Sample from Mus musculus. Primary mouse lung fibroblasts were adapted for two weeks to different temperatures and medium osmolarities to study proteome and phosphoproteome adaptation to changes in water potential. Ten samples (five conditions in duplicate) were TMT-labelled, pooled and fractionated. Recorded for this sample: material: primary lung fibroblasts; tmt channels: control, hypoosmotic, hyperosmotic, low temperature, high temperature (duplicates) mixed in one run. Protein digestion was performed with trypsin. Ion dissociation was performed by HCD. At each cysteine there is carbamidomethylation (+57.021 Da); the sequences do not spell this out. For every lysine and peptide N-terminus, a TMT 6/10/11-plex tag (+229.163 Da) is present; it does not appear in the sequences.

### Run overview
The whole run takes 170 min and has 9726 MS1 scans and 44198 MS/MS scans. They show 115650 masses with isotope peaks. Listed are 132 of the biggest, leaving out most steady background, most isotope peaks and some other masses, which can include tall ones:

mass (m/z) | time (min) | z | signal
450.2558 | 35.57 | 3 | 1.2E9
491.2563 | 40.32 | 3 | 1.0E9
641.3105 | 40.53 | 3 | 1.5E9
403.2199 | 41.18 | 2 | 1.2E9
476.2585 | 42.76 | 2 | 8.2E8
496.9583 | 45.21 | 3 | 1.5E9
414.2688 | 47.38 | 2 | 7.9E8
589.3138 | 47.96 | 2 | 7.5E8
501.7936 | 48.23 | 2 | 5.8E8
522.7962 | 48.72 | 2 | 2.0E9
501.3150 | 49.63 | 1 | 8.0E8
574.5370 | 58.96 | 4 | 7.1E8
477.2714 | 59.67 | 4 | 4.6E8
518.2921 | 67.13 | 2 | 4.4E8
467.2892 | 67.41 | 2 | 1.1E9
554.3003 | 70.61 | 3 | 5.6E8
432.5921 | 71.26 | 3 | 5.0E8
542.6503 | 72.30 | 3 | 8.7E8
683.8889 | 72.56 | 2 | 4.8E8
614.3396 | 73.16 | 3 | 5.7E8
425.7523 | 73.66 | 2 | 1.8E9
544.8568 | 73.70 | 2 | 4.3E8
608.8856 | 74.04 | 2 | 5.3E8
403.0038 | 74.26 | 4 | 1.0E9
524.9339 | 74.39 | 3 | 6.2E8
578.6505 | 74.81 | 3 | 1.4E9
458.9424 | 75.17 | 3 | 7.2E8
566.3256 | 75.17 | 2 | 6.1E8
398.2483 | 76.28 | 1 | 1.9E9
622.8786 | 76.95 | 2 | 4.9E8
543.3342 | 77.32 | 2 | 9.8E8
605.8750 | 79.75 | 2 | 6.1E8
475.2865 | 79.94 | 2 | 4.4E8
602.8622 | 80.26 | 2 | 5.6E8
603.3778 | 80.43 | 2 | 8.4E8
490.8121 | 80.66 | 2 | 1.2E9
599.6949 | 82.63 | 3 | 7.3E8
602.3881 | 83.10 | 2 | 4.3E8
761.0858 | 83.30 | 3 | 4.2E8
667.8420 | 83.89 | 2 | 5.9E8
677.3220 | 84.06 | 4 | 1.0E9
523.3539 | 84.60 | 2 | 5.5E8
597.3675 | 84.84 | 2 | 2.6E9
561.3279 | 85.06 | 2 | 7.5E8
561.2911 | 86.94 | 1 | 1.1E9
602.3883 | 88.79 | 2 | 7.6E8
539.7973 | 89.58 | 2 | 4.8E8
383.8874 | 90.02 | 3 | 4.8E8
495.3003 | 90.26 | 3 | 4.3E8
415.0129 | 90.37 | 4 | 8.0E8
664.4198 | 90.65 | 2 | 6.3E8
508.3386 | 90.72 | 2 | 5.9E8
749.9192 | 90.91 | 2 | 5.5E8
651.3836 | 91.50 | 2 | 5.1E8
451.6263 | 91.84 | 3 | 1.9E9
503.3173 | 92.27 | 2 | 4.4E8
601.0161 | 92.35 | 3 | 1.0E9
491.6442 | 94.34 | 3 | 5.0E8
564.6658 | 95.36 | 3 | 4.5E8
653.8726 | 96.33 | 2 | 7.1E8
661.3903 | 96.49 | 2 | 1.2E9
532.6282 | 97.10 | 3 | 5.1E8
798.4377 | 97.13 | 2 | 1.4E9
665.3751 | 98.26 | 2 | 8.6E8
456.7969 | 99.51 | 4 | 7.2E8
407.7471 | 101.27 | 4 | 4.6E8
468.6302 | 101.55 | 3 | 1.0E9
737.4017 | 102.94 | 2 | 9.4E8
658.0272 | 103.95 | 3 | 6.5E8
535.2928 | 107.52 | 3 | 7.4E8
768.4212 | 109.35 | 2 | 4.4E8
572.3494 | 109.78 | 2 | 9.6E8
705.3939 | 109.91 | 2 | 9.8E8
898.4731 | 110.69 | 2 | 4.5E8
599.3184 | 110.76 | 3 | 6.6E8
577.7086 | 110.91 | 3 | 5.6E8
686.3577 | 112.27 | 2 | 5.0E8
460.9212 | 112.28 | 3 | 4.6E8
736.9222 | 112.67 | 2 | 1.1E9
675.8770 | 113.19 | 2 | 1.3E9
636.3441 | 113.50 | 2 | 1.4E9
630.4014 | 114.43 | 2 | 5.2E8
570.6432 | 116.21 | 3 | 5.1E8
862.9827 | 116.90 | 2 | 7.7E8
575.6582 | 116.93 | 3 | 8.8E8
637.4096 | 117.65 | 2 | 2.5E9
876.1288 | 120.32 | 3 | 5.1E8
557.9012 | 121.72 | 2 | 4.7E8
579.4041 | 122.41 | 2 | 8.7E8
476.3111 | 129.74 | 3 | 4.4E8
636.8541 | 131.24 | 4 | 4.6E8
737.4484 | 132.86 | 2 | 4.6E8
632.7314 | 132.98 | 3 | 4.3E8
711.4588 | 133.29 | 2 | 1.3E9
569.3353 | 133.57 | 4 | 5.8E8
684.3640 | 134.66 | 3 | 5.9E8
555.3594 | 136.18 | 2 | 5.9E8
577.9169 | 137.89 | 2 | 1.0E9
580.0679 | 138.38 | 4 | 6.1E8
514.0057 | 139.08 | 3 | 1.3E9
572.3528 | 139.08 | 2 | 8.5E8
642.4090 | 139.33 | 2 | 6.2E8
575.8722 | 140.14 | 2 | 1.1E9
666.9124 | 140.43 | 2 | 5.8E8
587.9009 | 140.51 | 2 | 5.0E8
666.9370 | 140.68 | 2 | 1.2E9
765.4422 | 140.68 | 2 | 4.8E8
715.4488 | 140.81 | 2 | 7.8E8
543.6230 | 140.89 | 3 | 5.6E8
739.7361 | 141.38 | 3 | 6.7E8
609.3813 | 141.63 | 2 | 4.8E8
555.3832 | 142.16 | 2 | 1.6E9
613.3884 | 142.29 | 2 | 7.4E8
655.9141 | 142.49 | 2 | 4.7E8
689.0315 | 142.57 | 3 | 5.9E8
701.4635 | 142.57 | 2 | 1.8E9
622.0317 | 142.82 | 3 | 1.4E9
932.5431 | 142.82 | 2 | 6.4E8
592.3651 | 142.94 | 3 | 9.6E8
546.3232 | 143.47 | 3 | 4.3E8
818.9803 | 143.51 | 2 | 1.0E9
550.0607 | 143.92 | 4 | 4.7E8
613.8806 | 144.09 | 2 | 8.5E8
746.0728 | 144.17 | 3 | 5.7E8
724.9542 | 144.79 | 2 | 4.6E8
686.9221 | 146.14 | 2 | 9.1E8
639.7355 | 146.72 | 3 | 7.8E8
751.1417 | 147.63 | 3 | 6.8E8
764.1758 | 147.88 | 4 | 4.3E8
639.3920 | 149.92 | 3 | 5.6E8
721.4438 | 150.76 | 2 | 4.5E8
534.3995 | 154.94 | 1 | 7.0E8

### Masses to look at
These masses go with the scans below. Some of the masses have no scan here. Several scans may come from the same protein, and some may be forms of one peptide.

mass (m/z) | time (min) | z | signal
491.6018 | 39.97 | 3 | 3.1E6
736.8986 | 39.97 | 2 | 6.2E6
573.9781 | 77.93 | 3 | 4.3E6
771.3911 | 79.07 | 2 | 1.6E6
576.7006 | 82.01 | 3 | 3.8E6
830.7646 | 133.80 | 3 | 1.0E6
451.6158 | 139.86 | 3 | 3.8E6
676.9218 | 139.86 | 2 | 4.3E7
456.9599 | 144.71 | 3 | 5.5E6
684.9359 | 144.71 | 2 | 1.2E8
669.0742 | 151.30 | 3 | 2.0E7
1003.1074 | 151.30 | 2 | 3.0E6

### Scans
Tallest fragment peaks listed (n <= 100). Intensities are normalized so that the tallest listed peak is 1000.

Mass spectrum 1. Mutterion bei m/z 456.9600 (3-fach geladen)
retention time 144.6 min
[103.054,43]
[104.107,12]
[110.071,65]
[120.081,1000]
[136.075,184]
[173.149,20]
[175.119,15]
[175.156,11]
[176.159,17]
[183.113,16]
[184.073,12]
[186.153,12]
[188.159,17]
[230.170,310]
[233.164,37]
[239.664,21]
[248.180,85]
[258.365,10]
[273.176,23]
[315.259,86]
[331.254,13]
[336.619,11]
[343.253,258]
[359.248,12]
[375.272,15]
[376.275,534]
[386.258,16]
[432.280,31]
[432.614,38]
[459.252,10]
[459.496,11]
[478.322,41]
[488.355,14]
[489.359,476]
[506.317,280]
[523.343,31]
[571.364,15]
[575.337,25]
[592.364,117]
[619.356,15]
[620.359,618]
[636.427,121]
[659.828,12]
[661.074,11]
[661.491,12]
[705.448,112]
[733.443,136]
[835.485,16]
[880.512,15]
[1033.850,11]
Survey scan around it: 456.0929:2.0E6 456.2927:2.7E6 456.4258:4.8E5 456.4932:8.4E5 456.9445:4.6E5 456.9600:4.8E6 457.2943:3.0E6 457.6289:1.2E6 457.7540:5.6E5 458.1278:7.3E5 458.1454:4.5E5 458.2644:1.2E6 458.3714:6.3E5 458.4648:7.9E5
Explained peaks: y1 = 376.275, y2 = 489.359, y3 = 636.427, y5^2 = 432.280, b1 = 343.253, b2 = 506.317, b3 = 620.359, b4 = 733.443, b5 = 880.512, y1-NH3 = 359.248, a1 = 315.259, a2 = 478.322, a3 = 592.364, a4 = 705.448, immonium F = 120.081, immonium Y = 136.075, whole tag = 230.170
Match: LYNLFLK - high

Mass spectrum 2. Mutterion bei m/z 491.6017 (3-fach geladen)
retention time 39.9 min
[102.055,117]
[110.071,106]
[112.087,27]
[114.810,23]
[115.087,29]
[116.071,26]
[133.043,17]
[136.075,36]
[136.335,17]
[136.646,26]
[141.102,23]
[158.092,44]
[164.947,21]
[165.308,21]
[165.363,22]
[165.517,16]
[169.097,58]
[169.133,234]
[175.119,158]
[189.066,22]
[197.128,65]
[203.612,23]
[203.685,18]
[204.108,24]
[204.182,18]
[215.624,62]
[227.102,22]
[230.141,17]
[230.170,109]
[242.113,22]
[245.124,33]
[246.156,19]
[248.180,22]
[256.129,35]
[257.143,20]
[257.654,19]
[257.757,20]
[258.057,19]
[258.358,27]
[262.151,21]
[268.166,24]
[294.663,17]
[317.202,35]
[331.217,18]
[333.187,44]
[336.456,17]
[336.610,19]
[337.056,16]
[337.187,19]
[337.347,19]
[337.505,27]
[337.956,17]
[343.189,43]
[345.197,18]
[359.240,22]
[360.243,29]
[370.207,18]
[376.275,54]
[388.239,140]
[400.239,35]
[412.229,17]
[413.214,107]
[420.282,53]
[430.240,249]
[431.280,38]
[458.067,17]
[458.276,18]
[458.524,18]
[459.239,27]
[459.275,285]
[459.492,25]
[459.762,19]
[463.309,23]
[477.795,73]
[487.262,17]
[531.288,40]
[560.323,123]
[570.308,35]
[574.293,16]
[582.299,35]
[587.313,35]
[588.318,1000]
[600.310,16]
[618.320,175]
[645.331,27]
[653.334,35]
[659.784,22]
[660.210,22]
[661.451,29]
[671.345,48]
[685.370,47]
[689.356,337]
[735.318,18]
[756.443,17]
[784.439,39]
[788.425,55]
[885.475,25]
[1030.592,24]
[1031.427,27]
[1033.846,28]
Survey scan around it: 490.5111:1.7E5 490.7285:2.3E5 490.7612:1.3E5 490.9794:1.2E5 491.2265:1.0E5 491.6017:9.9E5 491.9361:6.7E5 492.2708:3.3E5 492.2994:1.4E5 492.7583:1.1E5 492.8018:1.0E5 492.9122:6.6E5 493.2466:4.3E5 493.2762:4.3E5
Explained peaks: y1 = 175.119, y2 = 262.151, y3 = 333.187, y4 = 430.240, y4^2 = 215.624, y5 = 531.288, y6 = 618.320, y7 = 689.356, y8 = 788.425, y9 = 885.475, b1 = 317.202, b2 = 388.239, b3 = 459.275, b4 = 588.318, b5 = 685.370, b6 = 784.439, y1-NH3 = 158.092, y2-NH3 = 245.124, y4-H2O = 412.229, y4-NH3 = 413.214, y5-H2O^2 = 257.143, y6-H2O = 600.310, y7-H2O = 671.345, b4-H2O = 570.308, a2 = 360.243, a3 = 431.280, a4 = 560.323, a6 = 756.443, internal-PA-CO = 141.102, internal-PA = 169.097, internal-PV-CO = 169.133, internal-PV = 197.128, internal-EP = 227.102, internal-PAS = 256.129, internal-PVA = 268.166, immonium E = 102.055, immonium R-NH3 = 112.087, whole tag = 230.170
Match: SAAEPVASTPASR - high

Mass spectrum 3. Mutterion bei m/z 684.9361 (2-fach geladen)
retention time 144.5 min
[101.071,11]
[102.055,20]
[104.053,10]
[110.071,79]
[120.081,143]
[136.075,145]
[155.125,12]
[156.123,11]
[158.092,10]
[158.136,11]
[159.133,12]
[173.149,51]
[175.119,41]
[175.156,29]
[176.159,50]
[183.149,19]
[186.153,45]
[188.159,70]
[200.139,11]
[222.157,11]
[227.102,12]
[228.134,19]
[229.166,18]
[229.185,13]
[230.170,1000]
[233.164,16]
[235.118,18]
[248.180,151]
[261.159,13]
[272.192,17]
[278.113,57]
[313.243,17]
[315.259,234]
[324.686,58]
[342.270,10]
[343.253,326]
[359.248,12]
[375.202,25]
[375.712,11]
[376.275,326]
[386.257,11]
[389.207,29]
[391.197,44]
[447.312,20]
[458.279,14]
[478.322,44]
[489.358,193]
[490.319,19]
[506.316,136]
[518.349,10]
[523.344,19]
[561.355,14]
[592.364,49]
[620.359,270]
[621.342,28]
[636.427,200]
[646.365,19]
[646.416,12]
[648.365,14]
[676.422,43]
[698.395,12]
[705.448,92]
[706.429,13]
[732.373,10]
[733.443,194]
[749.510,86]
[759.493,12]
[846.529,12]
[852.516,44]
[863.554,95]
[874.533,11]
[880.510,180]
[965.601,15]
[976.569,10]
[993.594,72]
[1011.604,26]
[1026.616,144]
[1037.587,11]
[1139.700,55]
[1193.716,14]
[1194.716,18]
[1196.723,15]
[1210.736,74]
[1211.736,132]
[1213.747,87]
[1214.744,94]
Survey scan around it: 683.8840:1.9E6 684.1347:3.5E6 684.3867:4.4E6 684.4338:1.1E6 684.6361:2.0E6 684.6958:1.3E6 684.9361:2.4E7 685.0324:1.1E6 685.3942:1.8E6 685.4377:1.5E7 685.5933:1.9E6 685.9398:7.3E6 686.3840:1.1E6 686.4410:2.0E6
The same neutral mass as scan 1, in a different charge state and at about the same time. Recurring here: that scan's b1, b2, b3, b4, b5, y1, y2 and y3.
Explained peaks: y1 = 376.275, y2 = 489.358, y3 = 636.427, y4 = 749.510, y5 = 863.554, y6 = 1026.616, b1 = 343.253, b2 = 506.316, b3 = 620.359, b4 = 733.443, b5 = 880.510, b6 = 993.594, y1-NH3 = 359.248, y5-NH3 = 846.529, b6-NH3 = 976.569, a1 = 315.259, a2 = 478.322, a3 = 592.364, a4 = 705.448, a5 = 852.516, a6 = 965.601, precursor-NH3^2 = 676.422, internal-NL-CO = 200.139, internal-NL = 228.134, internal-LF-CO = 233.164, internal-LF = 261.159, internal-YN = 278.113, internal-NLF = 375.202, internal-YNL = 391.197, immonium F = 120.081, immonium Y = 136.075, whole tag = 230.170
Match: LYNLFLK - high

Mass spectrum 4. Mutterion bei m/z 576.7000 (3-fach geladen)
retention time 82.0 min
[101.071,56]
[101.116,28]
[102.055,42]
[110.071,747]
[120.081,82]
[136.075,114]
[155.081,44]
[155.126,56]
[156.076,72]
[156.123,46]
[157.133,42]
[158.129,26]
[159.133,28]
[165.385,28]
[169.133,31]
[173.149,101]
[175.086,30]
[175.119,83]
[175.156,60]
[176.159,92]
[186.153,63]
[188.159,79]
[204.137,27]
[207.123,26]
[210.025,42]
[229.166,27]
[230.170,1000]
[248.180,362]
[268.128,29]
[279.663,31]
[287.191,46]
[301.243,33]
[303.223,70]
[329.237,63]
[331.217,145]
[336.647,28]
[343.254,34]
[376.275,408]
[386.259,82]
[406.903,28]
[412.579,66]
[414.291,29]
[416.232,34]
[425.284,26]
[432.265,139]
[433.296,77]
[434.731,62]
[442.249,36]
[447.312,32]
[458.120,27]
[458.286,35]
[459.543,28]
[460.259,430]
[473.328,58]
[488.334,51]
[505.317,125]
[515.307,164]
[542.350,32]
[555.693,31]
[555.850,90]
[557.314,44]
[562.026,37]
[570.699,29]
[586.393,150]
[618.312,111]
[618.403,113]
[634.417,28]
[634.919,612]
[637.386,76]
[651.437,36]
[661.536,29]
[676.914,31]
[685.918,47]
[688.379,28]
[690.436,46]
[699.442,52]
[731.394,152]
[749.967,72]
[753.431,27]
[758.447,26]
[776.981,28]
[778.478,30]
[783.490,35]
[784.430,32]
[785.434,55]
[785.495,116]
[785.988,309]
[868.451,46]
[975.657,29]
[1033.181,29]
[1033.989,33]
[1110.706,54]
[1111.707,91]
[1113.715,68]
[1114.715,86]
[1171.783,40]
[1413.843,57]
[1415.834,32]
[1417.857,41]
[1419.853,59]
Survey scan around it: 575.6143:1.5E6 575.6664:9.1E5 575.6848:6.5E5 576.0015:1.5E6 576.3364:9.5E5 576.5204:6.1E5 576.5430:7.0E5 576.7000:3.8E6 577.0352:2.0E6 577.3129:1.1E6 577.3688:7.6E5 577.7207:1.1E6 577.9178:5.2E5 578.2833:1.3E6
Explained peaks: y1 = 376.275, y2 = 505.317, y3 = 618.403, y4 = 975.657, y4^2 = 488.334, y6 = 1171.783, y6^2 = 586.393, y7^2 = 634.919, y8^2 = 699.442, b1 = 331.217, b2 = 460.259, b3 = 557.314, b5 = 753.431, b6^2 = 555.850, b8^2 = 676.914, y8-H2O^2 = 690.436, b2-H2O = 442.249, a1 = 303.223, a2 = 432.265, precursor-H2O^3 = 570.699, internal-PPVK = 651.437, immonium E = 102.055, whole tag = 230.170
Match: TEPPVKLEK - high

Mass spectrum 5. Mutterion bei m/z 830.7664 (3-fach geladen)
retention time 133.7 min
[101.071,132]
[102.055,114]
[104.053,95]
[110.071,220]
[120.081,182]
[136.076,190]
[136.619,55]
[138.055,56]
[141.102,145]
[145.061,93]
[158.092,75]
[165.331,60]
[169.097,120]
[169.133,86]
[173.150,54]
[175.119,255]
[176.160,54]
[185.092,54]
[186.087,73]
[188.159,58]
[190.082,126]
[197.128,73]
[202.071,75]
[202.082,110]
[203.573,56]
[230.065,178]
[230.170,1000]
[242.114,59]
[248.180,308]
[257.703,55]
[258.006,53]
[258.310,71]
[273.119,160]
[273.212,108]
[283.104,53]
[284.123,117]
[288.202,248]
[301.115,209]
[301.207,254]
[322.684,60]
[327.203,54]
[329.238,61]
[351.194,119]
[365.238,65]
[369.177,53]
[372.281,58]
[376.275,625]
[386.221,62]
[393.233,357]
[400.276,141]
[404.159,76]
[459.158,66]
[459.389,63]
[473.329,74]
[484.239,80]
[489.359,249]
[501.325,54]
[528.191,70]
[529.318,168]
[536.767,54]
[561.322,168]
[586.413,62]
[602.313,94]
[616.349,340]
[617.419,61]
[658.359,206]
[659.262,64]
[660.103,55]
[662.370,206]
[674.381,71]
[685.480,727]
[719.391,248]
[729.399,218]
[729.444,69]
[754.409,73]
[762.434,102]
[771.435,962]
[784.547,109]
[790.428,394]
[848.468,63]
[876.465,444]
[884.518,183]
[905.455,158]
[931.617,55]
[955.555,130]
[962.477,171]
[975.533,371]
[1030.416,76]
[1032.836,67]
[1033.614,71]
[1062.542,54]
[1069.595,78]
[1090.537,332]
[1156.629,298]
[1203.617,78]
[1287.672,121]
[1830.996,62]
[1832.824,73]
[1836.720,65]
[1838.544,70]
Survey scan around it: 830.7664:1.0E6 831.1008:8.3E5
Explained peaks: y1 = 175.119, y2 = 288.202, y6 = 674.381, y7 = 771.435, y7^2 = 386.221, y8 = 884.518, y9 = 955.555, y10 = 1069.595, y11 = 1156.629, y12 = 1287.672, b1 = 393.233, b3 = 561.322, b4 = 662.370, b5 = 719.391, b6 = 790.428, b7 = 905.455, b8 = 962.477, b9 = 1090.537, b10 = 1203.617, y1-NH3 = 158.092, y7-NH3 = 754.409, a1 = 365.238, a6 = 762.434, a9 = 1062.542, internal-PSG = 242.114, internal-SNA = 273.119, internal-N[+0.9840]GQ = 301.115, internal-MSNA = 404.159, internal-PSGLE = 484.239, immonium Q = 101.071, immonium E = 102.055, immonium M = 104.053, immonium Y = 136.076, whole tag = 230.170
Match: YPATGAN[+0.9840]GQLMSNALPSGLELR - high

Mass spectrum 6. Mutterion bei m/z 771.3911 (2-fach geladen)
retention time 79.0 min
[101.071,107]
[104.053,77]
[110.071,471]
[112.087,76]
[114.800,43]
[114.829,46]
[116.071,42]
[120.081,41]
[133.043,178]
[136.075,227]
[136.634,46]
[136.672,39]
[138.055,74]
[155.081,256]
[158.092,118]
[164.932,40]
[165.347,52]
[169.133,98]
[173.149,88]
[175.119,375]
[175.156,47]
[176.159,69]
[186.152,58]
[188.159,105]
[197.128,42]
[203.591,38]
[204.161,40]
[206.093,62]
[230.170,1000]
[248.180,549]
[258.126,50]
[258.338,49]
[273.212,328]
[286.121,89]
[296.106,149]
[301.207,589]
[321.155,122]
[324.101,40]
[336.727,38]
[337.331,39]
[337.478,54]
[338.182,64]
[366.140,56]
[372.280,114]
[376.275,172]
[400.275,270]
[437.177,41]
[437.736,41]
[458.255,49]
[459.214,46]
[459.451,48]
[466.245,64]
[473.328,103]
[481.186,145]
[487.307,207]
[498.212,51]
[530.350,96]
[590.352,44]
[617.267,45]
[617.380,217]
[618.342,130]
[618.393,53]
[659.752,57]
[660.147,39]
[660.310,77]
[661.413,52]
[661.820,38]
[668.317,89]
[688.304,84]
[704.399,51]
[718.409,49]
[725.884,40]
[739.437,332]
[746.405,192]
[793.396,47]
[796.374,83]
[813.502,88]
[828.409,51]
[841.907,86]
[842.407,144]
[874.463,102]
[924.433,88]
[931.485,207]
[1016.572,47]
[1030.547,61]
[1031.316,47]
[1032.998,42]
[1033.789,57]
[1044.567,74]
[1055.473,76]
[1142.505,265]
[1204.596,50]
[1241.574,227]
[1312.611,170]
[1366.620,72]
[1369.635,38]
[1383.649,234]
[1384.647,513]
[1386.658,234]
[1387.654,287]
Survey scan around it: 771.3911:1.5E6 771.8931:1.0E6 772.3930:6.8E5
Explained peaks: y1 = 175.119, y2 = 338.182, y3 = 498.212, y5 = 668.317, y6 = 796.374, y7 = 924.433, y8 = 1055.473, y9 = 1142.505, y10 = 1241.574, b1 = 301.207, b2 = 400.275, b3 = 487.307, b4 = 618.342, b5 = 746.405, b6 = 874.463, b7 = 931.485, b8 = 1044.567, b9 = 1204.596, y1-NH3 = 158.092, y2-NH3 = 321.155, y3-NH3 = 481.186, a1 = 273.212, a2 = 372.280, a4 = 590.352, a5 = 718.409, a8 = 1016.572, immonium Q = 101.071, immonium M = 104.053, immonium R-NH3 = 112.087, immonium C(cam) = 133.043, immonium Y = 136.075, whole tag = 230.170
Match: AVSMQQGLCYR - high

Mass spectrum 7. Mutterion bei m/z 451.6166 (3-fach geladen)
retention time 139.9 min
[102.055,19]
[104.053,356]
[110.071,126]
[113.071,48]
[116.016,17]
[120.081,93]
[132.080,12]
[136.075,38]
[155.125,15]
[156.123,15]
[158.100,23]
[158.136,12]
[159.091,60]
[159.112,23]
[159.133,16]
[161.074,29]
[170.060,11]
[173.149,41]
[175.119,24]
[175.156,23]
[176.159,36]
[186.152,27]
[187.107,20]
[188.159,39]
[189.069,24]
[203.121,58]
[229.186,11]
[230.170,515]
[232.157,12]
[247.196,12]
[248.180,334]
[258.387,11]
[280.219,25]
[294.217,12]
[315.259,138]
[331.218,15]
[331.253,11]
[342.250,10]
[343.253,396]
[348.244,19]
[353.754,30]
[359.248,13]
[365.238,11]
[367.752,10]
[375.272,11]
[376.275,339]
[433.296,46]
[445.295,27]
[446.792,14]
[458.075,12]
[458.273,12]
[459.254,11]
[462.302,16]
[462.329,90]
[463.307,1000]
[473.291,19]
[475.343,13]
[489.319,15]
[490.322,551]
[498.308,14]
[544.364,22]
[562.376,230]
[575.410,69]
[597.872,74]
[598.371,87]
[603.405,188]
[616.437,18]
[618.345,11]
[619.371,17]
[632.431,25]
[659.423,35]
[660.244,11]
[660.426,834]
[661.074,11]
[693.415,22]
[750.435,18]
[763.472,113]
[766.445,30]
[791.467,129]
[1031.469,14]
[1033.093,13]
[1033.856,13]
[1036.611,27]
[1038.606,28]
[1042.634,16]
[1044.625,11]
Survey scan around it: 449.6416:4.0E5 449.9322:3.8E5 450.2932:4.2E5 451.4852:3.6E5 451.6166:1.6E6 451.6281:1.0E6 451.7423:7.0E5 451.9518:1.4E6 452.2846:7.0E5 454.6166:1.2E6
Explained peaks: y1 = 376.275, y2 = 463.307, y2^2 = 232.157, y3 = 562.376, y4 = 693.415, y5 = 750.435, b1 = 343.253, b2 = 490.322, b3 = 603.405, b4 = 660.426, b5 = 791.467, y1-NH3 = 359.248, y2-H2O = 445.295, y3-H2O = 544.364, a1 = 315.259, a2 = 462.329, a3 = 575.410, a4 = 632.431, a5 = 763.472, internal-VS-CO = 159.112, internal-GM-CO = 161.074, internal-VS = 187.107, internal-GM = 189.069, immonium M = 104.053, immonium F = 120.081, whole tag = 230.170
Match: LFIGMVSK - high

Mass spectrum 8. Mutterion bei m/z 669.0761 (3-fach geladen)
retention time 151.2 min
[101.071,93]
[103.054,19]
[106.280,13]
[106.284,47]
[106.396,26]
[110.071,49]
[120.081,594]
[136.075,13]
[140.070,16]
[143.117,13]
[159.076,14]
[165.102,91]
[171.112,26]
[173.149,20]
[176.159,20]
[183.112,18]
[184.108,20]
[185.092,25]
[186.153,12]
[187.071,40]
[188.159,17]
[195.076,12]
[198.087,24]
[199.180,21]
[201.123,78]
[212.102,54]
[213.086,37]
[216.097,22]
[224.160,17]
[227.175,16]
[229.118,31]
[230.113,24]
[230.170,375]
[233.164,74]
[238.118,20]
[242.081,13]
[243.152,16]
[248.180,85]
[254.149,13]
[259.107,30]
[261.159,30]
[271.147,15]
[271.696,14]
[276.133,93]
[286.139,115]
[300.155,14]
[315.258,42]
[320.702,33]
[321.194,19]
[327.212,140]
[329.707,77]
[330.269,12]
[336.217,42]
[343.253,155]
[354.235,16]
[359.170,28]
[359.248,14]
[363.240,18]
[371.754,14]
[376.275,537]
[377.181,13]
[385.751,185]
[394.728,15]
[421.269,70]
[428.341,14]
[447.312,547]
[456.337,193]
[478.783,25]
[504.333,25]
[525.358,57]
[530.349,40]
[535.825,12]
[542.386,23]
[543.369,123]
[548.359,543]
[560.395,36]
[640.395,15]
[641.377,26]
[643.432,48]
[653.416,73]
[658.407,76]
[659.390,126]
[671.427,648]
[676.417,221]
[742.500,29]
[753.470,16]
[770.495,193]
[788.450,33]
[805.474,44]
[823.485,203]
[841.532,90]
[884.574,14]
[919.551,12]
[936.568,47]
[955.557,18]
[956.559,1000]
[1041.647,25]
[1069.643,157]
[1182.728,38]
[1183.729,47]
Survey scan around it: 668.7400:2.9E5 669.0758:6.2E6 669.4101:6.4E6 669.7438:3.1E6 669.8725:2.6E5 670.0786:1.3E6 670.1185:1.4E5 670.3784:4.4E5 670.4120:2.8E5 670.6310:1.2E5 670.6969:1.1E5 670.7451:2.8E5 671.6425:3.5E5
Explained peaks: y1 = 376.275, y2 = 447.312, y2^2 = 224.160, y3 = 548.359, y4 = 676.417, y5 = 823.485, y6 = 936.568, b1 = 343.253, b2 = 456.337, b3 = 543.369, b4 = 671.427, b5 = 770.495, b6 = 841.532, b7 = 956.559, b8 = 1069.643, b9 = 1182.728, y1-NH3 = 359.248, y3-H2O = 530.349, y4-H2O = 658.407, y4-NH3 = 659.390, y4-H2O^2 = 329.707, y5-H2O = 805.474, y6-NH3 = 919.551, b3-H2O = 525.358, b4-H2O = 653.416, b5-NH3 = 753.470, a1 = 315.258, a2 = 428.341, a4 = 643.432, a5 = 742.500, a8 = 1041.647, internal-VA-CO = 143.117, internal-AD-CO = 159.076, internal-VA = 171.112, internal-LS-H2O = 183.112, internal-AD = 187.071, internal-SQ-H2O = 198.087, internal-IL-CO = 199.180, internal-LS = 201.123, internal-QT-H2O = 212.102, internal-SQ = 216.097, internal-IL = 227.175, internal-DI = 229.118, internal-QT = 230.113, internal-LF-CO = 233.164, internal-LF = 261.159, internal-FQ = 276.133, internal-VAD = 286.139, internal-ADI = 300.155, internal-FQT-H2O = 359.170, internal-FQT = 377.181, immonium Q = 101.071, immonium F = 120.081, whole tag = 230.170, b9 isotope = 1183.729
Match: LLSQVADILFQTAK - high

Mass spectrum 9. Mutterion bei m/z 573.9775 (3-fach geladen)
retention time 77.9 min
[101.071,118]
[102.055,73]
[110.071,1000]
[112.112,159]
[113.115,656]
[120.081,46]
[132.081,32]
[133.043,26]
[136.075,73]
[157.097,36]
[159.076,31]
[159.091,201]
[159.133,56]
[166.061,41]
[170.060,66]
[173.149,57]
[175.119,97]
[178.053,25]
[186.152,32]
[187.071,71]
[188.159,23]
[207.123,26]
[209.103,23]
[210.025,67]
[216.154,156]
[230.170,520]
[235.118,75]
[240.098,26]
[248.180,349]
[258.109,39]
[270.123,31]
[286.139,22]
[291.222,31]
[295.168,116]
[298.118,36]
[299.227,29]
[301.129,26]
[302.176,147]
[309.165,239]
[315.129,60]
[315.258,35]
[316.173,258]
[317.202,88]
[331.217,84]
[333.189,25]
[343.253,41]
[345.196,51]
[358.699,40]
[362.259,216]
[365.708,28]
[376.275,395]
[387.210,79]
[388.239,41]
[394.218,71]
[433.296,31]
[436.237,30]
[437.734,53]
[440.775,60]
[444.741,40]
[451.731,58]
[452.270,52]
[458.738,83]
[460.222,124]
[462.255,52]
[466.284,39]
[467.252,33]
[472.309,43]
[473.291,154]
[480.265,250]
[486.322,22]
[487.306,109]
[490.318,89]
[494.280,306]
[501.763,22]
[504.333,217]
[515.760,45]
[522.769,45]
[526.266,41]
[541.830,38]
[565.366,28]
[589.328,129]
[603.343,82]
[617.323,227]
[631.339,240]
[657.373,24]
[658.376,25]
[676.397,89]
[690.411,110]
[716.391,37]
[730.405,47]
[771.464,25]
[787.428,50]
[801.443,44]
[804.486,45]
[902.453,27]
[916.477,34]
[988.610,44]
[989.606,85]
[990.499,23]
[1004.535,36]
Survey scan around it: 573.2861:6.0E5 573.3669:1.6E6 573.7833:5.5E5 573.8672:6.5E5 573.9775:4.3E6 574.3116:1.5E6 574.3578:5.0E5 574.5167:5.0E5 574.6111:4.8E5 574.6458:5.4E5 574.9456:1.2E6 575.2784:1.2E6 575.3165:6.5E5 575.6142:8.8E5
Explained peaks: y1 = 376.275, y2 = 504.333, y3 = 690.411, y5^2 = 467.252, b1 = 331.217, b2 = 494.280, b3 = 631.339, b3^2 = 316.173, b4 = 730.405, b4^2 = 365.708, b5 = 787.428, b5^2 = 394.218, b6 = 902.453, b6^2 = 451.731, b7^2 = 515.760, y2-H2O = 486.322, y2-NH3 = 487.306, y4-NH3 = 801.443, y5-NH3 = 916.477, y5-NH3^2 = 458.738, a2 = 466.284, a3 = 603.343, immonium Q = 101.071, immonium H = 110.071, immonium Y = 136.075, immonium W = 159.091, whole tag = 230.170
Match: TYHVGDQWQK - medium

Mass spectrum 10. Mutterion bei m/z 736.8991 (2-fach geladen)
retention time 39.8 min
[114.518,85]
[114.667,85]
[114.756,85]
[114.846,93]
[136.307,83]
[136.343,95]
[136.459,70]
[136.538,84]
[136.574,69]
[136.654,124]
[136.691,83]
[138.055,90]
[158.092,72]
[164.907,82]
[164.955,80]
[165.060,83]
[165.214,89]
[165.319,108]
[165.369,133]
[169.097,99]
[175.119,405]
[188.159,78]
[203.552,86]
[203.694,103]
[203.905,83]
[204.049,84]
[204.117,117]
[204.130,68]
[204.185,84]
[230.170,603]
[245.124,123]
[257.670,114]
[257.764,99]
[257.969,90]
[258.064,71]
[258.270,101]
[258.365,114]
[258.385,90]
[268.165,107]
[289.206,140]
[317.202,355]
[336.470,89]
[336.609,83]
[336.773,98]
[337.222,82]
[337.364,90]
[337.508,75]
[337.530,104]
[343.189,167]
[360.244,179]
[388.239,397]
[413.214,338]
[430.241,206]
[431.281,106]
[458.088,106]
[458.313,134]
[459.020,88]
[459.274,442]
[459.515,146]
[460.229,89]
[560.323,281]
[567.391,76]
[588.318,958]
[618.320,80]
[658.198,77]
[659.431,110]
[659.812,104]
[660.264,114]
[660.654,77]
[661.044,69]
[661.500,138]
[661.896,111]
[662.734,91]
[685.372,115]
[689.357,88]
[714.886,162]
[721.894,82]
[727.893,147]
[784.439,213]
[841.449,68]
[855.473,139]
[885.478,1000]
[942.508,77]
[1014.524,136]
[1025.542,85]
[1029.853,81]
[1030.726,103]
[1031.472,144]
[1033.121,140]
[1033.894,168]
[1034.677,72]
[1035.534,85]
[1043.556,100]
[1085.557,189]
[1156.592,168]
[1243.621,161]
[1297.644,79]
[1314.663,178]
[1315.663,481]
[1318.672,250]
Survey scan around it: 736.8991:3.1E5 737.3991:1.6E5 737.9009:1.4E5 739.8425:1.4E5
Same neutral mass as scan 2, in a different charge state and at about the same time. Recurring here: that scan's b4, b5, b6, y1, y4, y6, y7 and y9.
Explained peaks: y1 = 175.119, y4 = 430.241, y6 = 618.320, y7 = 689.357, y9 = 885.478, y10 = 1014.524, y11 = 1085.557, y12 = 1156.592, b1 = 317.202, b2 = 388.239, b3 = 459.274, b4 = 588.318, b5 = 685.372, b6 = 784.439, b7 = 855.473, b8 = 942.508, b9 = 1043.556, y1-NH3 = 158.092, y2-NH3 = 245.124, y4-NH3 = 413.214, b9-H2O = 1025.542, a1 = 289.206, a2 = 360.244, a3 = 431.281, a4 = 560.323, precursor-H2O^2 = 727.893, internal-PA = 169.097, internal-PVA = 268.165, whole tag = 230.170
Match: SAAEPVASTPASR - high

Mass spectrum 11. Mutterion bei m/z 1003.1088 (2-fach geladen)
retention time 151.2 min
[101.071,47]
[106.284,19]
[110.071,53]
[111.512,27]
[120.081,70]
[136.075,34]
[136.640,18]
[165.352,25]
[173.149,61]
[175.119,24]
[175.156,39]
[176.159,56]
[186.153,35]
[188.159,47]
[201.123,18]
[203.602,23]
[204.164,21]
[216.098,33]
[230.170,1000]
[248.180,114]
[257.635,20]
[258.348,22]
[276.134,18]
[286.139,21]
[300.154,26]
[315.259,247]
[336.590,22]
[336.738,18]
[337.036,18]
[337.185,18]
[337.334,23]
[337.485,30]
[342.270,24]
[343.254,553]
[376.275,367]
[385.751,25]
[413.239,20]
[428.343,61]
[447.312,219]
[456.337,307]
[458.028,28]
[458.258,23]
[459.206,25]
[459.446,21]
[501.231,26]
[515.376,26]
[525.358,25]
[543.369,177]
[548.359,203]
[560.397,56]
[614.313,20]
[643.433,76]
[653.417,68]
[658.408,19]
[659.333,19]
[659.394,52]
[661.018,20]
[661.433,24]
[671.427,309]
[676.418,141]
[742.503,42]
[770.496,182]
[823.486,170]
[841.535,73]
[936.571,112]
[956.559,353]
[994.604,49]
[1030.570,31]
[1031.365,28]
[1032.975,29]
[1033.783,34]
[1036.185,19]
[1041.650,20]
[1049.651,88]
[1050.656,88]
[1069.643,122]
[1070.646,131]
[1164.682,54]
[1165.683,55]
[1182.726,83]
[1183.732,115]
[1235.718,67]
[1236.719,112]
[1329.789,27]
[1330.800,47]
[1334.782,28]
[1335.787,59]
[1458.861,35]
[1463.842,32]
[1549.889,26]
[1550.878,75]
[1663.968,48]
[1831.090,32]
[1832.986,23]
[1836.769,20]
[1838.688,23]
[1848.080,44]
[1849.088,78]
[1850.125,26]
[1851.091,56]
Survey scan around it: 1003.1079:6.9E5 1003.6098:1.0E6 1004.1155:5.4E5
Same neutral mass as scan 8, in a different charge state and at about the same time. The peaks in common include that scan's b8, b9, y1, y2, y3, y4, y5 and y6.
Explained peaks: y1 = 376.275, y2 = 447.312, y3 = 548.359, y4 = 676.418, y5 = 823.486, y6 = 936.571, y7 = 1049.651, y8 = 1164.682, y9 = 1235.718, y10 = 1334.782, y12 = 1549.889, b1 = 343.254, b2 = 456.337, b3 = 543.369, b4 = 671.427, b5 = 770.496, b6 = 841.535, b7 = 956.559, b8 = 1069.643, b9 = 1182.726, b10 = 1329.789, y4-H2O = 658.408, y4-NH3 = 659.394, b3-H2O = 525.358, b4-H2O = 653.417, a1 = 315.259, a2 = 428.343, a3 = 515.376, a4 = 643.433, a5 = 742.503, a8 = 1041.650, internal-LS = 201.123, internal-SQ = 216.098, internal-FQ = 276.134, internal-VAD = 286.139, internal-ADI = 300.154, internal-ADIL = 413.239, immonium Q = 101.071, immonium F = 120.081, whole tag = 230.170, y7 isotope = 1050.656, b8 isotope = 1070.646, y8 isotope = 1165.683, b9 isotope = 1183.732
Match: LLSQVADILFQTAK - high

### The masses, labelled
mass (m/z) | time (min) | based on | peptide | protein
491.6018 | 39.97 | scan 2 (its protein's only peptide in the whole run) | SAAEPVASTPASR | Csnk1e (rests on one peptide)
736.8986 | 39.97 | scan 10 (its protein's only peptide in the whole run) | SAAEPVASTPASR | Csnk1e (rests on one peptide)
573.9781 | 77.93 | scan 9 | TYHVGDQWQK (uncertain) | -
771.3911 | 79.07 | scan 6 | AVSMQQGLCYR | Ltbp2
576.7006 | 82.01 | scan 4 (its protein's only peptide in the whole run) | TEPPVKLEK | Brms1l (rests on one peptide)
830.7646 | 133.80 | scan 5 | YPATGAN[+0.9840]GQLMSNALPSGLELR | Ltbp2
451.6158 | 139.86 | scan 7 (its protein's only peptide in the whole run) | LFIGMVSK | Celf2 (rests on one peptide)
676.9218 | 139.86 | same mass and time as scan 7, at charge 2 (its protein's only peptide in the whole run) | LFIGMVSK | Celf2 (rests on one peptide)
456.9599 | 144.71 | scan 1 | LYNLFLK | Sucla2
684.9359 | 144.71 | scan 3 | LYNLFLK | Sucla2
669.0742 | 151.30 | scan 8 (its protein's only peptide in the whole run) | LLSQVADILFQTAK | Umps (rests on one peptide)
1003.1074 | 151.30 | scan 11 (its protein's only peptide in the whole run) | LLSQVADILFQTAK | Umps (rests on one peptide)

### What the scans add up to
- Scans 5 and 6: 2 peptides of Latent-transforming growth factor beta-binding protein 2 (Ltbp2, O08999). These scans cover residues 288-309 and 653-663 of its 1813 residues.